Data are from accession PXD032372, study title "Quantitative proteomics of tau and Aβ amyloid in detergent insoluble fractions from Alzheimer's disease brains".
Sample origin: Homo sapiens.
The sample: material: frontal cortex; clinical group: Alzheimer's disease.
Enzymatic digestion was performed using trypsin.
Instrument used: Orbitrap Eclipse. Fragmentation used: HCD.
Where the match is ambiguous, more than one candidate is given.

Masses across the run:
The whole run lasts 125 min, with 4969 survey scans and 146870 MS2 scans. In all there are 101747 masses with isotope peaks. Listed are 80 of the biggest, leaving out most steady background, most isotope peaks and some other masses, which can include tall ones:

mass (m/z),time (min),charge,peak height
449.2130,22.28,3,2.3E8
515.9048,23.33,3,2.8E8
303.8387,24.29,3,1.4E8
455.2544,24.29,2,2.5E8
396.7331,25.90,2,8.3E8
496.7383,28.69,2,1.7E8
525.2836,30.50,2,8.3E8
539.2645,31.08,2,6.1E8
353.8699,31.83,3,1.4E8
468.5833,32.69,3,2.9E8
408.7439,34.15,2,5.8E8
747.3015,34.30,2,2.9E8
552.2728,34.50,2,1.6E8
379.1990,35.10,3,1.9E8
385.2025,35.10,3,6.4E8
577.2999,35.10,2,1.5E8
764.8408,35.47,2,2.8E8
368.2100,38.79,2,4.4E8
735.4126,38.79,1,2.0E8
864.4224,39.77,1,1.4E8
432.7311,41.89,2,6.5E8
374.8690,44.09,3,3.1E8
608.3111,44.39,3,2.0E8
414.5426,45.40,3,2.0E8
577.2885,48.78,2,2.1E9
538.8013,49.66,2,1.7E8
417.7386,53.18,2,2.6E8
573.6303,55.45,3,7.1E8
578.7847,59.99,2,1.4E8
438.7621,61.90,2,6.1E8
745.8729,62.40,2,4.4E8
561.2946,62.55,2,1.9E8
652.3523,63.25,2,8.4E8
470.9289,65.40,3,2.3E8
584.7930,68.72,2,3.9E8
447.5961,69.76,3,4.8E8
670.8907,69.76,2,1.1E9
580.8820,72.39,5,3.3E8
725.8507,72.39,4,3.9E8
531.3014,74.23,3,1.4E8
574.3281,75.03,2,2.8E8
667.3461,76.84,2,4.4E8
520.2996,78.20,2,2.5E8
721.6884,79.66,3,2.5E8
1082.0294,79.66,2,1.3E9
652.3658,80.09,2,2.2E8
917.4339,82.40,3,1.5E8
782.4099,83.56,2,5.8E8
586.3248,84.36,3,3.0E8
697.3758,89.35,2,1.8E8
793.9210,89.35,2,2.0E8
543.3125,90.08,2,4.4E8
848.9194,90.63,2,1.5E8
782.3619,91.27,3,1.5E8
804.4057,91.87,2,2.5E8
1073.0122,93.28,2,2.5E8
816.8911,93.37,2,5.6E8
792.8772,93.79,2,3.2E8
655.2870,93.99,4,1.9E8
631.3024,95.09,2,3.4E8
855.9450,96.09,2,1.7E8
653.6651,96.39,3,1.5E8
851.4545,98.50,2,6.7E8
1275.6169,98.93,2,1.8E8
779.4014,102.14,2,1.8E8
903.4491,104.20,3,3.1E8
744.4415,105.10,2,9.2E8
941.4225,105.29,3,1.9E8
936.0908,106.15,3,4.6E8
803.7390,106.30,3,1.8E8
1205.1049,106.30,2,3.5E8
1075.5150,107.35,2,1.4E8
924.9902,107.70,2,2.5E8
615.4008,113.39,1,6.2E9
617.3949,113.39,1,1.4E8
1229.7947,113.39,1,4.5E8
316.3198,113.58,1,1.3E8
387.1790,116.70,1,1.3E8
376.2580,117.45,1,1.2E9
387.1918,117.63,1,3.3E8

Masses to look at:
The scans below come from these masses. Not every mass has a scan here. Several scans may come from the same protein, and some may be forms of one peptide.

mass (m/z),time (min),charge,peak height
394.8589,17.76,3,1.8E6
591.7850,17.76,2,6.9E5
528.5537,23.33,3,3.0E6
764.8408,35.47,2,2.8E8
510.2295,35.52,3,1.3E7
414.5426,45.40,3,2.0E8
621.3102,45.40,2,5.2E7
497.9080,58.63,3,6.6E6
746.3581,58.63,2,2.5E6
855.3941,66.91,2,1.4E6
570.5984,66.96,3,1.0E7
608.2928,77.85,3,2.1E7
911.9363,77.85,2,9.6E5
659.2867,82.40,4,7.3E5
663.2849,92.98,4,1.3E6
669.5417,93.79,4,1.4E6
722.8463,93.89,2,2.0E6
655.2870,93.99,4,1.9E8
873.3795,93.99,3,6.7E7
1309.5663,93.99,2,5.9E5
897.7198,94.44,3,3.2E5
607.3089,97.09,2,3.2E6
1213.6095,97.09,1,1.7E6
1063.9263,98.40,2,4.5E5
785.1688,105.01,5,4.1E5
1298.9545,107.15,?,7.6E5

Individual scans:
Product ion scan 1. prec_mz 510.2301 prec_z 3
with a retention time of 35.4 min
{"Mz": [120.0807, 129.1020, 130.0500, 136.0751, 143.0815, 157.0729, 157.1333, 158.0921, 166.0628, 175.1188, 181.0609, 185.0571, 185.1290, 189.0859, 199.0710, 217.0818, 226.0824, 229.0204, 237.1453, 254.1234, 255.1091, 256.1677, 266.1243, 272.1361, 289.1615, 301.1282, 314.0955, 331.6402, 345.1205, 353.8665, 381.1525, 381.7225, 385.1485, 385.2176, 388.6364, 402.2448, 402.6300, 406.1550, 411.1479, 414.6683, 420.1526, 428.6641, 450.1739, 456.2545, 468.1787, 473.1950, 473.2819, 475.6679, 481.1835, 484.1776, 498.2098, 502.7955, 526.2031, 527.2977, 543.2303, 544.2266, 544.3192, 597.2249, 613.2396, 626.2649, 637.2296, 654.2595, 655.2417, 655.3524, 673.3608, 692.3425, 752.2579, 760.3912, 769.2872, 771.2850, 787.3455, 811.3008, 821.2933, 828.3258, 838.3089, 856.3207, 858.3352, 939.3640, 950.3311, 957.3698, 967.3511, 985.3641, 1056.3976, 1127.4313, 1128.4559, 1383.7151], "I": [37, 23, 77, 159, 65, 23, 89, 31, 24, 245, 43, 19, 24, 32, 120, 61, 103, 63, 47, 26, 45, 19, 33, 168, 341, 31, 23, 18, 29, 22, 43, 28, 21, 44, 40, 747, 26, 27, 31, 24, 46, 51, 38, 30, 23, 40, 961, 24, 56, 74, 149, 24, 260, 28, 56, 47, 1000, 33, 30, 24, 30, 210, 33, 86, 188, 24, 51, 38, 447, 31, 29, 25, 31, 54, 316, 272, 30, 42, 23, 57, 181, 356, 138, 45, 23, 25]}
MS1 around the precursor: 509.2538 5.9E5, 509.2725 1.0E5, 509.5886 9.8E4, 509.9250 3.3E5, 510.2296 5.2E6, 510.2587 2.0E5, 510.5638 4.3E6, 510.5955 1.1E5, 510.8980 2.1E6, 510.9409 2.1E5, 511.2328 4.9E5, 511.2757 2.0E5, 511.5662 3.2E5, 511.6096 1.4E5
Sequences that fit:
* [Gln->pyro-Glu]-QNYHQDSEAAINR | firm, 99%
Source protein: Ferritin heavy chain (FTH1, P02794)
Explained peaks: y1 (175.1188); y2 (289.1615); y3 (402.2448); y4 (473.2819); y4 2+ (237.1453); y5 (544.3192); y6 (673.3608); y7 (760.3912); b2 (226.0824); b4 (526.2031); b5 (654.2595); b6 (769.2872); b6 2+ (385.1485); b7 (856.3207); b7 2+ (428.6641); b8 (985.3641); b9 (1056.3976); b10 (1127.4313); y1-NH3 (158.0921); y2-NH3 (272.1361); y3-NH3 (385.2176); y4-NH3 (456.2545); y5-NH3 (527.2977); y6-H2O (655.3524); b5-NH3 (637.2296); b6-NH3 (752.2579); b7-H2O (838.3089); b7-NH3 2+ (420.1526); b8-H2O (967.3511); b8-H2O 2+ (484.1776); a4 (498.2098); a5 (626.2649); a7 (828.3258); a8 (957.3698); internal AA (143.0815); internal AI-CO (157.1333); internal AI (185.1290); internal SE-CO (189.0859); internal SE-H2O (199.0710); internal SE (217.0818); internal HQ (266.1243); internal YH (301.1282); internal HQD (381.1525); internal NYHQ (543.2303); Imm-Y (136.0751)

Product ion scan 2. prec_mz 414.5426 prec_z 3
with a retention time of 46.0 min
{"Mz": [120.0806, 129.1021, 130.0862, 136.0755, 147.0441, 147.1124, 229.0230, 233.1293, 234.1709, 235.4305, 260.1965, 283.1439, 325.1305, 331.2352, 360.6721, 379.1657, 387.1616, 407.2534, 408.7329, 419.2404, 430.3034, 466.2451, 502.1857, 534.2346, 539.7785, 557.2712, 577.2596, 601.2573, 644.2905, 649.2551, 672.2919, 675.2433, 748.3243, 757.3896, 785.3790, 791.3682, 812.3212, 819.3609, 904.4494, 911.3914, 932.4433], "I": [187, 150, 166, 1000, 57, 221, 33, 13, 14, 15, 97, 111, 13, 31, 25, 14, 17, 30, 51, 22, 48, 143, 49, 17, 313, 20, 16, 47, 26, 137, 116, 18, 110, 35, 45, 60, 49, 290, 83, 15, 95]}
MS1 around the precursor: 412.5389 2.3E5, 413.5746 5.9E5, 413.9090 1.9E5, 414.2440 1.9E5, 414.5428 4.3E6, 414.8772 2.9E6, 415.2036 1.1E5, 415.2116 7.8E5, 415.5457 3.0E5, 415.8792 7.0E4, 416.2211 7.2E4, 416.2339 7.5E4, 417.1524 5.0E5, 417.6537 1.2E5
Sequences that fit:
* YFDRDDVALK | firm, 99%
Source protein: Ferritin heavy chain (FTH1, P02794)
Explained peaks: y1 (147.1124); y2 (260.1965); y3 (331.2352); y4 (430.3034); y7 2+ (408.7329); y8 2+ (466.2451); y9 2+ (539.7785); b6 (812.3212); b7 (911.3914); y1-H2O (129.1021); y1-NH3 (130.0862); a2 (283.1439); internal DRD (387.1616); internal DRDD (502.1857); internal FDRD (534.2346); Imm-F (120.0806); Imm-Y (136.0755)

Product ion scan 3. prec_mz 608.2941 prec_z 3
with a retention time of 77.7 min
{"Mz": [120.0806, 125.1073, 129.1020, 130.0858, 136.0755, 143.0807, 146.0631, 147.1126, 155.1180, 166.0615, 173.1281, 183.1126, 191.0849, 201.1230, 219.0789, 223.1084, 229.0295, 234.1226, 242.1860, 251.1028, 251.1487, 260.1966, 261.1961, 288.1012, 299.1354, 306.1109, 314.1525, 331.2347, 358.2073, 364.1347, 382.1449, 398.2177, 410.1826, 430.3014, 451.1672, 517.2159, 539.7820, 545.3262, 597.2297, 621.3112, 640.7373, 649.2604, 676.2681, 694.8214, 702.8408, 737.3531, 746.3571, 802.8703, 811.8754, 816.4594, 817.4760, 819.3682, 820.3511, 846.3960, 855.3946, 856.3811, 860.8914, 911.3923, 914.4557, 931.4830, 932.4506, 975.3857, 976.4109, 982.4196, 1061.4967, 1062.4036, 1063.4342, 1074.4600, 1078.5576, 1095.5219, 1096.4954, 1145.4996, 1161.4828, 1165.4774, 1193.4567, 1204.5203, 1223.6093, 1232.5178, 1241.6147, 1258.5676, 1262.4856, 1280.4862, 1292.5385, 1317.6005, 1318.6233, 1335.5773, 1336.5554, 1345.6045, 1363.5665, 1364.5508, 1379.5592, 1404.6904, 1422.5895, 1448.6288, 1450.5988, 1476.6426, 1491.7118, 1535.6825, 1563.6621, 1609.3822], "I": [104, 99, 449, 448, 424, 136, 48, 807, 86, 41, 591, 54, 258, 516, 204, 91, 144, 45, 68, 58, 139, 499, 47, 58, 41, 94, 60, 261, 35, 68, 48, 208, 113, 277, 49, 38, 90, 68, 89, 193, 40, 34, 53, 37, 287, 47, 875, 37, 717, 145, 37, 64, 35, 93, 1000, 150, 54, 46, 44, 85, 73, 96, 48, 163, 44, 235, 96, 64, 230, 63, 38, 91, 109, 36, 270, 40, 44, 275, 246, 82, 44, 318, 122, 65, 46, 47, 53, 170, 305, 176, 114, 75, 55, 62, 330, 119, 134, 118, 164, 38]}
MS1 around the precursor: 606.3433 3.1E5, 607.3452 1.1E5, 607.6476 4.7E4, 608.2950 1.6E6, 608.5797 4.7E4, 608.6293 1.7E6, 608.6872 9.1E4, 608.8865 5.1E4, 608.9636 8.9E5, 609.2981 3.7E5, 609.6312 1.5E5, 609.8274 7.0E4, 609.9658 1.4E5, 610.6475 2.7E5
Relative to scan 2, the neutral mass is about 581.25 Da heavier. Shared peaks include that scan's y1, y2, y3, y4 and y9 2+.
Sequences that fit:
* LSMSYYFDRDDVALK | firm, 99%
Source protein: Ferritin heavy chain (FTH1, P02794)
Explained peaks: y1 (147.1126); y2 (260.1966); y3 (331.2347); y4 (430.3014); y5 (545.3262); y7 (816.4594); y8 (931.4830); y9 (1078.5576); y9 2+ (539.7820); y10 (1241.6147); y10 2+ (621.3112); y11 (1404.6904); y11 2+ (702.8408); y12 (1491.7118); y12 2+ (746.3571); y13 2+ (811.8754); y14 2+ (855.3946); b2 (201.1230); b13 (1563.6621); y1-H2O (129.1020); y1-NH3 (130.0858); y2-H2O (242.1860); y8-NH3 (914.4557); y10-H2O (1223.6093); y12-H2O 2+ (737.3531); y13-H2O 2+ (802.8703); y14-H2O 2+ (846.3960); b2-H2O (183.1126); b3-H2O (314.1525); b9-H2O (1145.4996); a2 (173.1281); a13 (1535.6825); internal SM-CO (191.0849); internal SM (219.0789); internal SY-CO (223.1084); internal SY (251.1028); internal SMS-H2O (288.1012); internal SMS (306.1109); internal MSY-H2O (364.1347); internal MSY (382.1449); Imm-F (120.0806); Imm-Y (136.0755)

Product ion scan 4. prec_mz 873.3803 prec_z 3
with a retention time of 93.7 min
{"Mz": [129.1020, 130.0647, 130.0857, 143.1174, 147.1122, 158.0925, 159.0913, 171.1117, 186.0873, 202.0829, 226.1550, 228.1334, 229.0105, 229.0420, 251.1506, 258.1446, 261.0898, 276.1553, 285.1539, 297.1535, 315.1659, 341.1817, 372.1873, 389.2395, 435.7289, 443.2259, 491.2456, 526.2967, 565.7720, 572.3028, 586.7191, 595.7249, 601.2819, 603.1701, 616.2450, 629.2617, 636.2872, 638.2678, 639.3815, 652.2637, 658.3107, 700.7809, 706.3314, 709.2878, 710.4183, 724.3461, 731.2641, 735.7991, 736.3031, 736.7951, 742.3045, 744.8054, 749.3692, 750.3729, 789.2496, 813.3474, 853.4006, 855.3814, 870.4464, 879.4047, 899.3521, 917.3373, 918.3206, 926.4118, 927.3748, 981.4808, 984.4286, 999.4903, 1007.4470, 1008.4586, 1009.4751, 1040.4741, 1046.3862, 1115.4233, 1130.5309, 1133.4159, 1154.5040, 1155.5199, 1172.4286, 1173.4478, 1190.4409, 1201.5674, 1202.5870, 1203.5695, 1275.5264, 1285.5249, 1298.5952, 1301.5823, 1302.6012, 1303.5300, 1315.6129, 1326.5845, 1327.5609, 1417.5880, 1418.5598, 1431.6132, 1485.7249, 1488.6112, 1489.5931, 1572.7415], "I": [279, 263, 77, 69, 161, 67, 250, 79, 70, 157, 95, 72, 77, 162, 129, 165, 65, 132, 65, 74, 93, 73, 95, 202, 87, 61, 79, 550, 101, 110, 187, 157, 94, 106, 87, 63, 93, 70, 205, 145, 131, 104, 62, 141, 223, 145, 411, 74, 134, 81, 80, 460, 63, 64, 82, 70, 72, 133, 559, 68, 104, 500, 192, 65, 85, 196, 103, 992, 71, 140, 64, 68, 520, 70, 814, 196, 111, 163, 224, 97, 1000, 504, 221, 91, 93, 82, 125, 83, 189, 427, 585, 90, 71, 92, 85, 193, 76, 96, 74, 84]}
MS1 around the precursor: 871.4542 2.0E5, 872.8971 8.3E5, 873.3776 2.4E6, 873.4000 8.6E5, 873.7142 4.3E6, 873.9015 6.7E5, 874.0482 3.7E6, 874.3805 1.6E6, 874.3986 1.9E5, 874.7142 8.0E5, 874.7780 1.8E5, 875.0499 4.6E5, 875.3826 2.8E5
Sequences that fit:
* KPDC[Carbamidomethyl]DDWESGLNAMEC[Carbamidomethyl]ALHLEK | firm, 99%
Source protein: Ferritin heavy chain (FTH1, P02794)
Explained peaks: y1 (147.1122); y2 (276.1553); y3 (389.2395); y4 (526.2967); y5 (639.3815); y6 (710.4183); y7 (870.4464); y7 2+ (435.7289); y8 (999.4903); y9 (1130.5309); y9 2+ (565.7720); y10 (1201.5674); y10 2+ (601.2819); y11 (1315.6129); y11 2+ (658.3107); y13 (1485.7249); y14 (1572.7415); b2 (226.1550); b3 (341.1817); b5 (616.2450); b6 (731.2641); b7 (917.3373); b8 (1046.3862); b9 (1133.4159); b10 (1190.4409); b10 2+ (595.7249); b11 (1303.5300); b11 2+ (652.2637); b12 2+ (709.2878); b13 (1488.6112); b13 2+ (744.8054); y1-H2O (129.1020); y1-NH3 (130.0857); y2-H2O (258.1446); y8-H2O (981.4808); y8-H2O 2+ (491.2456); y11-NH3 (1298.5952); y12-NH3 2+ (706.3314); b10-H2O (1172.4286); b10-H2O 2+ (586.7191); b11-H2O (1285.5249); b12-NH3 2+ (700.7809); b13-H2O 2+ (735.7991); a11 (1275.5264); internal GL-CO (143.1174); internal NA-CO (158.0925); internal GL (171.1117); internal NA (186.0873); internal LN (228.1334); internal LH (251.1506); internal ME (261.0898); internal GLN (285.1539); internal SGLN (372.1873); internal PDC[Carbamidomethyl]DD (603.1701); internal PDC[Carbamidomethyl]DDW (789.2496); Imm-W (159.0913)
Probable second peptide in the scan: NSIEFFEEISDEASK, charge 2, m/z 872.90; its peaks: b2 (202.0829); b3 (315.1659); y6 (636.2872); y7 (749.3692); y9 (1007.4470); y11 (1301.5823)

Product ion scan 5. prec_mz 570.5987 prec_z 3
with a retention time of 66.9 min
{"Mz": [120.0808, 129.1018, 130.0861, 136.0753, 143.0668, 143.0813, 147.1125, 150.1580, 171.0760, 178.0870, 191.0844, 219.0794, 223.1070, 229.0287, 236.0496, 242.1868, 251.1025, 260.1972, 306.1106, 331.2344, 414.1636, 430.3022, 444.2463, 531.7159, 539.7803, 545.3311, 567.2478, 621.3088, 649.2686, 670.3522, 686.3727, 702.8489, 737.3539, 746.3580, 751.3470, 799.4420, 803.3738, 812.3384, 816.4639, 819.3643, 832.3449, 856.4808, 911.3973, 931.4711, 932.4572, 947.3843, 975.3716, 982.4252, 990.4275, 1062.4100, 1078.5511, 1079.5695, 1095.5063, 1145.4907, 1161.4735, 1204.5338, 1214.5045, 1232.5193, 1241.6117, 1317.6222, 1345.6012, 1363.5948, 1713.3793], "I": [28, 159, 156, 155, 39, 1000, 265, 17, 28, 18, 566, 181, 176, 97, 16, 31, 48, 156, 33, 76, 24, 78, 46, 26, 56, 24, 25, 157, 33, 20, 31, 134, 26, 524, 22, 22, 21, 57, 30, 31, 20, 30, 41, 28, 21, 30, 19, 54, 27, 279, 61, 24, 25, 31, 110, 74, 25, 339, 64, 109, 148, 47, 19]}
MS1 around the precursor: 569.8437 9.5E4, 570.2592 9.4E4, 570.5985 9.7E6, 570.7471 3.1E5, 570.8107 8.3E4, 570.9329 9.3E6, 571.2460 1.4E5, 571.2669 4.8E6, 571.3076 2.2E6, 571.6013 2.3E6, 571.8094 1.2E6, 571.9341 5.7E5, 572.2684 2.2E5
Relative to scan 3, this peptide measures about 113.09 Da lighter. Recurring here: that scan's y7, y8, y9, y9 2+, y10, y10 2+, y11 2+ and y12 2+.
Sequences that fit:
* SMSYYFDRDDVALK | firm, 99%
Source protein: Ferritin heavy chain (FTH1, P02794)
Explained peaks: y1 (147.1125); y2 (260.1972); y3 (331.2344); y4 (430.3022); y5 (545.3311); y7 (816.4639); y8 (931.4711); y9 (1078.5511); y9 2+ (539.7803); y10 (1241.6117); y10 2+ (621.3088); y11 2+ (702.8489); y12 2+ (746.3580); b2 (219.0794); b3 (306.1106); y1-H2O (129.1018); y1-NH3 (130.0861); y2-H2O (242.1868); y7-NH3 (799.4420); y12-H2O 2+ (737.3539); y13-NH3 2+ (803.3738); a2 (191.0844); internal SY-CO (223.1070); internal SY (251.1025); internal SYY (414.1636); Imm-F (120.0808); Imm-Y (136.0753)

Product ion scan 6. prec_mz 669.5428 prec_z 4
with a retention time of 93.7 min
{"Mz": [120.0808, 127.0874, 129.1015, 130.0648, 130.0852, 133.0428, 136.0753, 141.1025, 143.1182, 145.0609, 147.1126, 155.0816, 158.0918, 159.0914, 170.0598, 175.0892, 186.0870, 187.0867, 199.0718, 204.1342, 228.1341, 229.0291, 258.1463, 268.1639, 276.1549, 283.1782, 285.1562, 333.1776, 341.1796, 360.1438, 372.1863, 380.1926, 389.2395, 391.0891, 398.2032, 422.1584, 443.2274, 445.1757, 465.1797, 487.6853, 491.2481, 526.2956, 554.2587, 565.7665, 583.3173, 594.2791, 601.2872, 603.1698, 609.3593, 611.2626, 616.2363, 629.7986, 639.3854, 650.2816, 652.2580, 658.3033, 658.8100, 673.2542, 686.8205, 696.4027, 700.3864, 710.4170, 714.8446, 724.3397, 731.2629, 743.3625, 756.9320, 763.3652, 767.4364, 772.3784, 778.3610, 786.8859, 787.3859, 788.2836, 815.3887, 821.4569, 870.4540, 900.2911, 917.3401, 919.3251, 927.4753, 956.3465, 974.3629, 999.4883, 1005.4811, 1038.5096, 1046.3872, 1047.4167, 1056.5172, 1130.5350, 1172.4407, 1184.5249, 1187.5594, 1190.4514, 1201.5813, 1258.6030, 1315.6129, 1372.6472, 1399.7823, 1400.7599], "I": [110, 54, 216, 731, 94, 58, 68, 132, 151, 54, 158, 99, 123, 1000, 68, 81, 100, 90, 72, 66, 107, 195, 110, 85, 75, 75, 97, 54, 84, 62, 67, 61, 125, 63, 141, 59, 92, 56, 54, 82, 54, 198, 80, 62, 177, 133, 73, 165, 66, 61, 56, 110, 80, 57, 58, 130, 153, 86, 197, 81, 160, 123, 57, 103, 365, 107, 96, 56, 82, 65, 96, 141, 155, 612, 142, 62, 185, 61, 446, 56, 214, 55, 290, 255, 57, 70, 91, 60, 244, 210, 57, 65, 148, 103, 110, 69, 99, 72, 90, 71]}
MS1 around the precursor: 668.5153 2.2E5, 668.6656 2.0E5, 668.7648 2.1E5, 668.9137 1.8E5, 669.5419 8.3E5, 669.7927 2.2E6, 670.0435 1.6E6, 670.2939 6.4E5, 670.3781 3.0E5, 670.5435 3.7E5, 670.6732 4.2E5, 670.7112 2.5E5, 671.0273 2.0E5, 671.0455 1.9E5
Sequences that fit:
* KPDC[Carbamidomethyl]DDWESGLNAMEC[Carbamidomethyl]ALH[Carbamidomethyl]LEK | speculative, 30%
* [Carbamidomethyl]-KPDC[Carbamidomethyl]DDWESGLNAMEC[Carbamidomethyl]ALHLEK | speculative, 15%
* KPDC[Carbamidomethyl]DDWESGLNAME[Carbamidomethyl]C[Carbamidomethyl]ALHLEK | speculative, 10%
* K[Carbamidomethyl]PDC[Carbamidomethyl]DDWESGLNAMEC[Carbamidomethyl]ALHLEK | speculative, 10%
The doubt is over which residue is modified.
Source protein: Ferritin heavy chain (FTH1, P02794), if the peptide is right
Explained peaks, assuming the first: y1 (147.1126); y2 (276.1549); y3 (389.2395); y4 (583.3173); y5 (696.4027); y6 (767.4364); y7 (927.4753); y8 (1056.5172); y9 (1187.5594); y9 2+ (594.2791); y10 (1258.6030); y10 2+ (629.7986); y11 (1372.6472); y11 2+ (686.8205); y12 2+ (743.3625); y14 2+ (815.3887); b3 (341.1796); b5 (616.2363); b6 (731.2629); b7 (917.3401); b8 (1046.3872); b10 (1190.4514); b11 2+ (652.2580); y1-H2O (129.1015); y1-NH3 (130.0852); y2-H2O (258.1463); y8-H2O (1038.5096); y13-NH3 2+ (763.3652); b10-H2O (1172.4407); internal GLN (285.1562); internal SGLN (372.1863); internal DC[Carbamidomethyl]D (391.0891); internal PDC[Carbamidomethyl]DD (603.1698); Imm-C(cam) (133.0428); Imm-W (159.0914)

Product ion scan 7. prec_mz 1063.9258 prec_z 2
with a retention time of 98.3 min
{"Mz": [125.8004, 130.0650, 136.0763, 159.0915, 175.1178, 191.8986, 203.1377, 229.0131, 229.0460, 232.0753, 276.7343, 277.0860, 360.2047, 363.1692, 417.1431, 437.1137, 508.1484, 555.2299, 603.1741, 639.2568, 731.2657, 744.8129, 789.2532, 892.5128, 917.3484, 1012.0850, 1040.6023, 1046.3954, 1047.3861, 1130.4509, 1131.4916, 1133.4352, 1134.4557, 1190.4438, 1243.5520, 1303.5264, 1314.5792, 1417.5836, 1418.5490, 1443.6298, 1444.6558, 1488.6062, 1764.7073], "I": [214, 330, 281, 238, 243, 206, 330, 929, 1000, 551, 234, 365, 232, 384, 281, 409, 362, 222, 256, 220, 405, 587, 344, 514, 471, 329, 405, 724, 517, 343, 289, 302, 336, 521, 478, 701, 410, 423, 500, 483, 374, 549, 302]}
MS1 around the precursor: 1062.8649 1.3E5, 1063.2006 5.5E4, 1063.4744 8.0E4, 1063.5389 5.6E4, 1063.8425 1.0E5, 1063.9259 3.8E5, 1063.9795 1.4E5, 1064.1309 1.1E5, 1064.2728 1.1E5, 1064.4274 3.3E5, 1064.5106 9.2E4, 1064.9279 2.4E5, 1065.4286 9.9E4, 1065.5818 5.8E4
Relative to scan 4, the neutral mass is about 491.28 Da lighter. Recurring here: scan 4's b6, b7, b8, b9, b10, b11, b13 and b13 2+. Moved by the same mass: scan 4's y9 to 639.2568 (y5 here).
Sequences that fit:
* KPDC[Carbamidomethyl]DDWESGLNAM[Oxidation]EC[Carbamidomethyl]AL | firm, 99%
Source protein: Ferritin heavy chain (FTH1, P02794)
Explained peaks: y2 (203.1377); y3 (363.1692); y5 (639.2568); b6 (731.2657); b7 (917.3484); b8 (1046.3954); b9 (1133.4352); b10 (1190.4438); b11 (1303.5264); b12 (1417.5836); b13 (1488.6062); b13 2+ (744.8129); b15 (1764.7073); internal DDW (417.1431); internal M[Oxidation]EC[Carbamidomethyl] (437.1137); internal PDC[Carbamidomethyl]DD (603.1741); internal PDC[Carbamidomethyl]DDW (789.2532); Imm-W (159.0915)

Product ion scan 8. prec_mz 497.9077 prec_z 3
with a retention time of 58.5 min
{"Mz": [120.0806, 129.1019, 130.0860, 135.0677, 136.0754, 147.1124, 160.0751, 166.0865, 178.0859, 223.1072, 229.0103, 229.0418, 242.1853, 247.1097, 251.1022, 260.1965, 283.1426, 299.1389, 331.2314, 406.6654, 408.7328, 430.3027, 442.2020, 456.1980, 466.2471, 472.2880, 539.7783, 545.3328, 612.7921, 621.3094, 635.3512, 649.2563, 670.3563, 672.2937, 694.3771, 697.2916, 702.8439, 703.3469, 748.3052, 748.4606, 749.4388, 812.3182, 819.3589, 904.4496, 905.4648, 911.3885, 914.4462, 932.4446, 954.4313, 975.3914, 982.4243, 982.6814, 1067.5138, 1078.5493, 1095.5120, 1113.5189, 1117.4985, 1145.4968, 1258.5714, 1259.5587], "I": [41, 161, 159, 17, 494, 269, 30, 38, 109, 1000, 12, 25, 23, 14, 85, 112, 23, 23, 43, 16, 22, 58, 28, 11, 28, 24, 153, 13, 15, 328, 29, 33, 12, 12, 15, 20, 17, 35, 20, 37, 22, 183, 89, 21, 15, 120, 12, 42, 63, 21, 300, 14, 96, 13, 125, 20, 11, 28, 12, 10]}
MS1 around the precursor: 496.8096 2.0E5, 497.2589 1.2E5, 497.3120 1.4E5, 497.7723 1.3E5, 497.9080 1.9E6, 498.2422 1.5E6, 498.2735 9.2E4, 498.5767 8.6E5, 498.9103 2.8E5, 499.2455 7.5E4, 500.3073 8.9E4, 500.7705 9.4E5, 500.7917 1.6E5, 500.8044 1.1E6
Against scan 5, this peptide measures about 218.07 Da lighter. The peaks in common include that scan's y2, y3, y4, y5, y9, y9 2+, y10 2+ and y11 2+.
Sequences that fit:
* SYYFDRDDVALK | firm, 99%
Source protein: Ferritin heavy chain (FTH1, P02794)
Explained peaks: y1 (147.1124); y2 (260.1965); y3 (331.2314); y4 (430.3027); y5 (545.3328); y7 2+ (408.7328); y8 2+ (466.2471); y9 (1078.5493); y9 2+ (539.7783); y10 2+ (621.3094); y11 2+ (702.8439); b2 (251.1022); y1-H2O (129.1019); y1-NH3 (130.0860); y2-H2O (242.1853); y8-NH3 (914.4462); y10-NH3 2+ (612.7921); a2 (223.1072); Imm-F (120.0806); Imm-Y (136.0754)

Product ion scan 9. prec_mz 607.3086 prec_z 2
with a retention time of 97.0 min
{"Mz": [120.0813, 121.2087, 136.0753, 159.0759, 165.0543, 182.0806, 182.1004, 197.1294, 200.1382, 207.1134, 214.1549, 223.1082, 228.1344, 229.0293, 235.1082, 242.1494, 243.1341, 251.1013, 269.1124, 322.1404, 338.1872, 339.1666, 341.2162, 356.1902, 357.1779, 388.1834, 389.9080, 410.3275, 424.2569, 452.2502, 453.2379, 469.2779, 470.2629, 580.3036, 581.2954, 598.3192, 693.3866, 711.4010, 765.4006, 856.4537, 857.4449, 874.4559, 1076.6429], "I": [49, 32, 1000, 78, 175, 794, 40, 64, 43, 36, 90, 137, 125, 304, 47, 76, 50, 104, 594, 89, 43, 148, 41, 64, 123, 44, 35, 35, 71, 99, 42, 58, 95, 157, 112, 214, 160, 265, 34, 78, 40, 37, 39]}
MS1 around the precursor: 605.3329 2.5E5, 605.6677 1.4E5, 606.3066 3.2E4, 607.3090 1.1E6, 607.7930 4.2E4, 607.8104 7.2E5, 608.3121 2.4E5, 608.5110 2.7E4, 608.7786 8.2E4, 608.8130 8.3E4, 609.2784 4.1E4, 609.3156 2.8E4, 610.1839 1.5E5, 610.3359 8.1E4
Sequences that fit:
* QINLELYASY | firm, 99%
Source protein: Ferritin heavy chain (FTH1, P02794) (or a close relative)
Explained peaks: y1 (182.0806); y2 (269.1124); b2 (242.1494); b3 (356.1902); b4 (469.2779); b5 (598.3192); b6 (711.4010); b7 (874.4559); y2-H2O (251.1013); y3-H2O (322.1404); b3-NH3 (339.1666); b4-NH3 (452.2502); b5-H2O (580.3036); b5-NH3 (581.2954); b6-H2O (693.3866); b7-H2O (856.4537); b7-NH3 (857.4449); a2 (214.1549); internal AS (159.0759); internal IN-CO (200.1382); internal YA-CO (207.1134); internal IN (228.1344); internal YA (235.1082); internal LE (243.1341); internal INL (341.2162); internal NLE (357.1779); internal INLE (470.2629); Imm-Y (136.0753)

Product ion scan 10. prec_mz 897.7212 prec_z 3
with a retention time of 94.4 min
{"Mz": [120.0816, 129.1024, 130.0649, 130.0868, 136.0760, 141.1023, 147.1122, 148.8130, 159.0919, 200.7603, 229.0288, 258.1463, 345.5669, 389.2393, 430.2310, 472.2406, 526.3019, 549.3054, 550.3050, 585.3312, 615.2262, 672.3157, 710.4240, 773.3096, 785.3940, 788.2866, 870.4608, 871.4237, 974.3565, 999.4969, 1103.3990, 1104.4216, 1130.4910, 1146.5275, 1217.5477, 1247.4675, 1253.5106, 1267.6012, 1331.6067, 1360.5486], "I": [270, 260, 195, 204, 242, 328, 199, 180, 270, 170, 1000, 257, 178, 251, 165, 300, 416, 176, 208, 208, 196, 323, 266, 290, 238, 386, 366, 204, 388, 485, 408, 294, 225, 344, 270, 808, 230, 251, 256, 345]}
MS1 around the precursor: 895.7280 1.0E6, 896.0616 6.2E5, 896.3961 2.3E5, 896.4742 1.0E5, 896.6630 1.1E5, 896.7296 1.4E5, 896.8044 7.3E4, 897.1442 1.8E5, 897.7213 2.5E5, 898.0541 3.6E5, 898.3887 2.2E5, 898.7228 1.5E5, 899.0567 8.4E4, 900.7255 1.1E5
Sequences that fit:
* [Carbamidomethyl]-KPDC[Carbamidomethyl]DDWESGLNAM[Oxidation]EC[Carbamidomethyl]ALHLEK | speculative, 35%
* K[Carbamidomethyl]PDC[Carbamidomethyl]DDWESGLNAM[Oxidation]EC[Carbamidomethyl]ALHLEK | speculative, 20%
* KPD[Carbamidomethyl]C[Carbamidomethyl]DDWESGLNAM[Oxidation]EC[Carbamidomethyl]ALHLEK | speculative, 10%
* KPDC[Carbamidomethyl]D[Carbamidomethyl]DWESGLNAM[Oxidation]EC[Carbamidomethyl]ALHLEK | speculative, 10%
The doubt is over which residue is modified.
Source protein: Ferritin heavy chain (FTH1, P02794), if the peptide is right
Explained peaks, assuming the first: y1 (147.1122); y3 (389.2393); y4 (526.3019); y6 (710.4240); y7 (870.4608); y8 (999.4969); y9 (1146.5275); y10 (1217.5477); y11 (1331.6067); y21 2+ (1253.5106); b6 (788.2866); b7 (974.3565); b8 (1103.3990); b10 (1247.4675); b11 (1360.5486); b13 2+ (773.3096); y1-H2O (129.1024); y1-NH3 (130.0868); y2-H2O (258.1463); y11-CH4SO (1267.6012); b10-H2O 2+ (615.2262); Imm-W (159.0919)

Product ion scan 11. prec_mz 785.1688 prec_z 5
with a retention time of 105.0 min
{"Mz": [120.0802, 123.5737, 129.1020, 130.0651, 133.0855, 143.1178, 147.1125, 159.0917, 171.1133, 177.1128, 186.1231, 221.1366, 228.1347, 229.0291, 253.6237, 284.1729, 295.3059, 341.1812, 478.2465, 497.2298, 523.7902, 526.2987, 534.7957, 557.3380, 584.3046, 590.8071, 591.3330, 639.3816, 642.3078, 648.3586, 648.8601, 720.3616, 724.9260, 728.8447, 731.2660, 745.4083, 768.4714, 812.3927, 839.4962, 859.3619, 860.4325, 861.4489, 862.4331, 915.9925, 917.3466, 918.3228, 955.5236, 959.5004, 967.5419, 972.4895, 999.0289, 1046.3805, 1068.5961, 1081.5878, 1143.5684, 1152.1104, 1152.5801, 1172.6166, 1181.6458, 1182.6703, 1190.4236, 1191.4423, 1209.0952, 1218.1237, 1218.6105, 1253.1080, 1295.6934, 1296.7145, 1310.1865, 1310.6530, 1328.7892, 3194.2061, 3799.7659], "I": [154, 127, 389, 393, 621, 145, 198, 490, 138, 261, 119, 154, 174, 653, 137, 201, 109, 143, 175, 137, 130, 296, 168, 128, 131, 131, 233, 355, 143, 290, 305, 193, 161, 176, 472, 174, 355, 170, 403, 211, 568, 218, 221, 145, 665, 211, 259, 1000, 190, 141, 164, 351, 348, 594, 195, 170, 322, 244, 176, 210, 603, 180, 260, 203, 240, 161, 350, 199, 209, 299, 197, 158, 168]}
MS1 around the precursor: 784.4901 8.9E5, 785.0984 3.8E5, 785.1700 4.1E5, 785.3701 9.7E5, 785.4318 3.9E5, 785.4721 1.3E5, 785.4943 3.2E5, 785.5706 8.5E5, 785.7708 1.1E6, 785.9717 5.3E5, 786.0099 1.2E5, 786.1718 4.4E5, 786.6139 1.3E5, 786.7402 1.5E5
Sequences that fit:
* KPDC[Carbamidomethyl]DDWESGLNAMEC[Carbamidomethyl]ALHLEK[Formyl]NVNQSLLELHK | speculative, 35%
Source protein: Ferritin heavy chain (FTH1, P02794), if the peptide is right
Explained peaks: y1 (147.1125); y2 (284.1729); y4 (526.2987); y5 (639.3816); y7 (839.4962); y8 (967.5419); y9 (1081.5878); y16 3+ (648.3586); y19 2+ (1152.1104); y21 2+ (1253.1080); y25 3+ (959.5004); b3 (341.1812); b6 (731.2660); b7 (917.3466); b8 (1046.3805); b10 (1190.4236); y1-H2O (129.1020); y17-NH3 2+ (999.0289); y19-NH3 2+ (1143.5684); y20-NH3 2+ (1209.0952); Imm-W (159.0917)

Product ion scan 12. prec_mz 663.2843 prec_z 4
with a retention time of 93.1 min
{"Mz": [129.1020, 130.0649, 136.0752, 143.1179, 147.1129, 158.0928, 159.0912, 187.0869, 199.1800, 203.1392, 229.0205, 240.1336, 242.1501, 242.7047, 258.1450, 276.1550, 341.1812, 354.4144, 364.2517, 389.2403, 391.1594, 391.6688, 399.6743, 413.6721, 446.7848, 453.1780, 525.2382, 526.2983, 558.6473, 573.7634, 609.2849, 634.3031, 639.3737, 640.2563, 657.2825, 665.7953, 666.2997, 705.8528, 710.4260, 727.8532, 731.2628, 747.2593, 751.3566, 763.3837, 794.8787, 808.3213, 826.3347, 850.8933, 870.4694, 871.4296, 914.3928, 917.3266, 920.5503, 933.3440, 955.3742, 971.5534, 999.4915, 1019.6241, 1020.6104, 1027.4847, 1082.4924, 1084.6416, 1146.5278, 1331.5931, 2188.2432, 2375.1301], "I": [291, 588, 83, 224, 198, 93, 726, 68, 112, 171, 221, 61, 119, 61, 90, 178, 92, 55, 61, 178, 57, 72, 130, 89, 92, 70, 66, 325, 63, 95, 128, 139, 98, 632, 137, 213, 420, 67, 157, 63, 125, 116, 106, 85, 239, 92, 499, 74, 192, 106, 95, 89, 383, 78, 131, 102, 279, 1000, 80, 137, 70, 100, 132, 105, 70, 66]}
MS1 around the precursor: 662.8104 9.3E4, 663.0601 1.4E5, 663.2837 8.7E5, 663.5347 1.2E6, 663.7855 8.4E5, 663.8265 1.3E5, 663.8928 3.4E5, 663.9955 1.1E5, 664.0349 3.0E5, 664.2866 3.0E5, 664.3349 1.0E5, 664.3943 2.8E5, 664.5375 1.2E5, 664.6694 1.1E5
Relative to scan 4, this peptide measures about 31.99 Da heavier. Shared peaks include that scan's b6, y1, y2, y3, y4, y5, y6 and y8.
Sequences that fit:
* KPDC[Carbamidomethyl]DDW[Oxidation]ESGLNAM[Oxidation]EC[Carbamidomethyl]ALHLEK | tentative, 60%
* KP[Oxidation]DC[Carbamidomethyl]DDWESGLNAM[Oxidation]EC[Carbamidomethyl]ALHLEK | speculative, 15%
The doubt is over which residue is modified.
Source protein: Ferritin heavy chain (FTH1, P02794), if the peptide is right
Explained peaks, assuming the first: y1 (147.1129); y2 (276.1550); y3 (389.2403); y4 (526.2983); y5 (639.3737); y6 (710.4260); y8 (999.4915); y9 (1146.5278); y9 2+ (573.7634); y10 2+ (609.2849); y11 (1331.5931); y11 2+ (666.2997); y13 2+ (751.3566); y14 2+ (794.8787); b3 (341.1812); b6 (731.2628); b7 (933.3440); b14 2+ (826.3347); y1-H2O (129.1020); y2-H2O (258.1450); y11-CH4SO 2+ (634.3031); y15-NH3 2+ (850.8933); Imm-W (159.0912)

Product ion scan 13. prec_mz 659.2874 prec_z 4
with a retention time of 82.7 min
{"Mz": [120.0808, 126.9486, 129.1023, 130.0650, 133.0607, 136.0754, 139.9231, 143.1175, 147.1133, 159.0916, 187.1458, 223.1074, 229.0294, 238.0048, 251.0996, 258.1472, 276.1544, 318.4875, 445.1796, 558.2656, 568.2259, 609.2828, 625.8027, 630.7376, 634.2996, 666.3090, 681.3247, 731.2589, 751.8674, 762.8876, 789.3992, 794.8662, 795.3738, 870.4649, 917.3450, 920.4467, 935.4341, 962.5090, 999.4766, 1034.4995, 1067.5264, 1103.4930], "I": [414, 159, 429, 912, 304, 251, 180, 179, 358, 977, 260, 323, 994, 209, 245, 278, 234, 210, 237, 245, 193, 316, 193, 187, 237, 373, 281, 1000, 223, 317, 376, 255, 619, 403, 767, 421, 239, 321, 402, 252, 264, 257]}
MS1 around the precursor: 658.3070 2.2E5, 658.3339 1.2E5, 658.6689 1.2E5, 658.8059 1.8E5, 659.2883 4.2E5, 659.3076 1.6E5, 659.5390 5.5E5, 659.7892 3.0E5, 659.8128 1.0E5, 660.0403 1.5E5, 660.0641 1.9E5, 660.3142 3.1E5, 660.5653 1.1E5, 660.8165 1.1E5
Relative to scan 4, the neutral mass is about 16.00 Da heavier. Recurring here: that scan's b6, b7, y1, y2, y7 and y8. Shifted by that mass, divided by the ion's charge: that scan's y10 2+ to 609.2828, y11 2+ to 666.3090.
Sequences that fit:
* KPDC[Carbamidomethyl]DDWESGLNAM[Oxidation]EC[Carbamidomethyl]ALHLEK | good, 90%
Source protein: Ferritin heavy chain (FTH1, P02794)
Explained peaks: y1 (147.1133); y2 (276.1544); y7 (870.4649); y8 (999.4766); y10 2+ (609.2828); y11 2+ (666.3090); y14 2+ (794.8662); b6 (731.2589); b7 (917.3450); y1-H2O (129.1023); y2-H2O (258.1472); Imm-W (159.0916)

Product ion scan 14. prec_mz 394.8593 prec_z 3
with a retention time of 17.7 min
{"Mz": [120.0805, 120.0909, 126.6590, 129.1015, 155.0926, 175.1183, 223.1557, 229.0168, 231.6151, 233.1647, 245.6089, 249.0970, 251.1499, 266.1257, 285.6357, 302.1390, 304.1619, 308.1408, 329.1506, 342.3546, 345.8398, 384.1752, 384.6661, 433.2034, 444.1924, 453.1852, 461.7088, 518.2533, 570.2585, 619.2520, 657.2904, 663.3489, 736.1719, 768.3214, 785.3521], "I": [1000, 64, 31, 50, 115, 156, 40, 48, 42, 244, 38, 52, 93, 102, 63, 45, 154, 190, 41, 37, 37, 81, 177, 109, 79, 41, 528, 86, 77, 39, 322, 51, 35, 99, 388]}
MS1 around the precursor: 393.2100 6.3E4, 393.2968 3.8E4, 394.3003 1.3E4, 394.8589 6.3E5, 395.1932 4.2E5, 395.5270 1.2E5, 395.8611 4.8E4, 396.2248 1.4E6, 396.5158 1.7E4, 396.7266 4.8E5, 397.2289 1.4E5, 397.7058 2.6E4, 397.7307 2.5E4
Sequences that fit:
* FLHQSHEER | firm, 99%
Source protein: Ferritin heavy chain (FTH1, P02794)
Explained peaks: y1 (175.1183); y2 (304.1619); y3 (433.2034); y4 (570.2585); y4 2+ (285.6357); y5 (657.2904); y5 2+ (329.1506); y6 (785.3521); y7 2+ (461.7088); y7 3+ (308.1408); y8 2+ (518.2533); y6-NH3 (768.3214); y6-H2O 2+ (384.1752); y6-NH3 2+ (384.6661); a2 (233.1647); internal LH-CO (223.1557); internal LH (251.1499); internal HQ (266.1257); Imm-F (120.0805)

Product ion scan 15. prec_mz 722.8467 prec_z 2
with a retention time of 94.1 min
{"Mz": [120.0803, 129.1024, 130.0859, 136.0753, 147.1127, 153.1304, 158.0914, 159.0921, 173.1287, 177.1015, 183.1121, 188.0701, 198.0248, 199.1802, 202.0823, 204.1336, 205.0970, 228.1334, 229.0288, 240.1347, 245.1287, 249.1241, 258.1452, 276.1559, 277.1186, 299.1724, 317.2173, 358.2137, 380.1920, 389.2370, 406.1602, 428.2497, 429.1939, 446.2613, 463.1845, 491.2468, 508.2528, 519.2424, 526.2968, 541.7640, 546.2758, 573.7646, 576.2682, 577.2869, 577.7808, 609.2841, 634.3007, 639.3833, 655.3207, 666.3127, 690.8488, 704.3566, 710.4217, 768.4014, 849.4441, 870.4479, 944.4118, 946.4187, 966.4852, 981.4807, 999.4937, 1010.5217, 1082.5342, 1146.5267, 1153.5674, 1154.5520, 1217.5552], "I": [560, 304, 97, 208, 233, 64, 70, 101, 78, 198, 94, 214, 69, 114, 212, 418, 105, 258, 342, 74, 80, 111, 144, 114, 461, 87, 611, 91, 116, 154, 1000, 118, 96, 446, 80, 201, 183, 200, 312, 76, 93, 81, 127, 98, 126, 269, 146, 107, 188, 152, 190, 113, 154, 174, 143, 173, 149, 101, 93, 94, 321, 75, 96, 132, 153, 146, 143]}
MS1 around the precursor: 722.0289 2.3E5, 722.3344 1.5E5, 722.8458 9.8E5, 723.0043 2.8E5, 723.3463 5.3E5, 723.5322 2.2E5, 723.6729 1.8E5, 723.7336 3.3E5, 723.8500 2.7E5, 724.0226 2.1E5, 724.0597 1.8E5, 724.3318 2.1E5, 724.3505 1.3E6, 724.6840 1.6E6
Against scan 13, this peptide measures about 1189.44 Da lighter. The peaks in common include scan 13's y1, y2, y7, y8, y10 2+ and y11 2+.
Sequences that fit:
* LNAM[Oxidation]EC[Carbamidomethyl]ALHLEK | firm, 99%
Source protein: Ferritin heavy chain (FTH1, P02794)
Explained peaks: y1 (147.1127); y2 (276.1559); y3 (389.2370); y4 (526.2968); y5 (639.3833); y6 (710.4217); y7 (870.4479); y8 (999.4937); y9 (1146.5267); y9 2+ (573.7646); y10 (1217.5552); y10 2+ (609.2841); y11 2+ (666.3127); b2 (228.1334); b3 (299.1724); y1-H2O (129.1024); y1-NH3 (130.0859); y2-H2O (258.1452); y8-H2O (981.4807); y8-H2O 2+ (491.2468); y9-CH4SO (1082.5342); y9-CH4SO 2+ (541.7640); y10-CH4SO (1153.5674); y10-CH4SO 2+ (577.2869); b10-H2O 2+ (576.2682); precursor-CH4SO 2+ (690.8488); internal HLE (380.1920)

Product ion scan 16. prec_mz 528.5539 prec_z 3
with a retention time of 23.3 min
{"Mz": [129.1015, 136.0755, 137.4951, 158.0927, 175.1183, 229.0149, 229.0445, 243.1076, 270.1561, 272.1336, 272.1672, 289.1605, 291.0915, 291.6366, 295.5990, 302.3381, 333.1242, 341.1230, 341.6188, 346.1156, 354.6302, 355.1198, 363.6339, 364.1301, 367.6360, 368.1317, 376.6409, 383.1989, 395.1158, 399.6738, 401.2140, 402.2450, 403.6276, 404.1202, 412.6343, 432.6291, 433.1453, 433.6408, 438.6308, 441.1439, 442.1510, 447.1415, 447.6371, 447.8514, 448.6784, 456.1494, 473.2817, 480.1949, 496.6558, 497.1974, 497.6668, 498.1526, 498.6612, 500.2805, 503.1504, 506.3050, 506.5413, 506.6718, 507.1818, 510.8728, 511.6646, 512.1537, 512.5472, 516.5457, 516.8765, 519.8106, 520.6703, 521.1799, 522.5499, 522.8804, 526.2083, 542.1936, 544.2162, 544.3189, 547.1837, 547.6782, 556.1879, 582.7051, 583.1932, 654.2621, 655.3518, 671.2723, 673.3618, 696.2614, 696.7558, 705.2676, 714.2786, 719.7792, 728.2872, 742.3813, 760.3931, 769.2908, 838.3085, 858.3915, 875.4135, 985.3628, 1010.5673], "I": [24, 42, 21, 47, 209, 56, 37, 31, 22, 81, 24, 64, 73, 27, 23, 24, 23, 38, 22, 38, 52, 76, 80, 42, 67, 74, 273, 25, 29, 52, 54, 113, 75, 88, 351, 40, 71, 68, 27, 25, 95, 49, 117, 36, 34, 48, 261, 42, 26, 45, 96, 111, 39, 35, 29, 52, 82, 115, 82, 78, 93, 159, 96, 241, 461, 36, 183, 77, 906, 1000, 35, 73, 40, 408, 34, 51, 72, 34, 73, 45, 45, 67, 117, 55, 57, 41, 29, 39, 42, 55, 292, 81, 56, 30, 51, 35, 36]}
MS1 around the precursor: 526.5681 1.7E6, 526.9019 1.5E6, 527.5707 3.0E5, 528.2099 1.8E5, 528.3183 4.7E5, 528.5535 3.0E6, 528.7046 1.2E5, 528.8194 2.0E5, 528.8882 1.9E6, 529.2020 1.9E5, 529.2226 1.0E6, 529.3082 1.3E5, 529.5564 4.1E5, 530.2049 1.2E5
Sequences that fit: no peptide assigned

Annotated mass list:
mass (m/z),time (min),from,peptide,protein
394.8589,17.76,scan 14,FLHQSHEER,FTH1
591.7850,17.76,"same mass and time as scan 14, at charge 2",FLHQSHEER,FTH1
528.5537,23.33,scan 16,unlabelled,-
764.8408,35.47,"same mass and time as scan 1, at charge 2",[Gln->pyro-Glu]-QNYHQDSEAAINR,FTH1
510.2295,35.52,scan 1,[Gln->pyro-Glu]-QNYHQDSEAAINR,FTH1
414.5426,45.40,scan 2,YFDRDDVALK,FTH1
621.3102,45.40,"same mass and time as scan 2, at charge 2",YFDRDDVALK,FTH1
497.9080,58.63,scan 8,SYYFDRDDVALK,FTH1
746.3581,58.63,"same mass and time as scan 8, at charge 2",SYYFDRDDVALK,FTH1
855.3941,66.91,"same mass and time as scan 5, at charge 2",SMSYYFDRDDVALK,FTH1
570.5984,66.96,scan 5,SMSYYFDRDDVALK,FTH1
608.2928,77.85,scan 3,LSMSYYFDRDDVALK,FTH1
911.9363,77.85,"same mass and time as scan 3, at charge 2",LSMSYYFDRDDVALK,FTH1
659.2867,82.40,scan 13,KPDC[Carbamidomethyl]DDWESGLNAM[Oxidation]EC[Carbamidomethyl]ALHLEK,FTH1
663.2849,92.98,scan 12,KPDC[Carbamidomethyl]DDW[Oxidation]ESGLNAM[Oxidation]EC[Carbamidomethyl]ALHLEK (uncertain),"FTH1, if the peptide is right"
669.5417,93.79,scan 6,KPDC[Carbamidomethyl]DDWESGLNAMEC[Carbamidomethyl]ALH[Carbamidomethyl]LEK (only a guess),"FTH1, if the peptide is right"
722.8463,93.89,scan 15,LNAM[Oxidation]EC[Carbamidomethyl]ALHLEK,FTH1
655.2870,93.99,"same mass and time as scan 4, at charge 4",KPDC[Carbamidomethyl]DDWESGLNAMEC[Carbamidomethyl]ALHLEK,FTH1
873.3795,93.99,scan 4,KPDC[Carbamidomethyl]DDWESGLNAMEC[Carbamidomethyl]ALHLEK,FTH1
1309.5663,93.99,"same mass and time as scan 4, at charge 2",KPDC[Carbamidomethyl]DDWESGLNAMEC[Carbamidomethyl]ALHLEK,FTH1
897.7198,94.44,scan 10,[Carbamidomethyl]-KPDC[Carbamidomethyl]DDWESGLNAM[Oxidation]EC[Carbamidomethyl]ALHLEK (only a guess),"FTH1, if the peptide is right"
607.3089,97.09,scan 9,QINLELYASY,FTH1 (or a close relative)
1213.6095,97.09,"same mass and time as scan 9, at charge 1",QINLELYASY,FTH1 (or a close relative)
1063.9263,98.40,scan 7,KPDC[Carbamidomethyl]DDWESGLNAM[Oxidation]EC[Carbamidomethyl]AL,FTH1
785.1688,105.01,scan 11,KPDC[Carbamidomethyl]DDWESGLNAMEC[Carbamidomethyl]ALHLEK[Formyl]NVNQSLLELHK (only a guess),"FTH1, if the peptide is right"
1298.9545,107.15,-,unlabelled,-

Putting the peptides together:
- Scans 1, 2, 3, 4, 5, 7, 8, 9, 13, 14 and 15: 10 peptides of Ferritin heavy chain (FTH1, P02794). These scans cover residues 11-33, 36-50, 56-64 and 88-109 of its 183 residues. 1 of the peptides could also come from a close relative. Scans 6, 10, 11 and 12 may belong here too.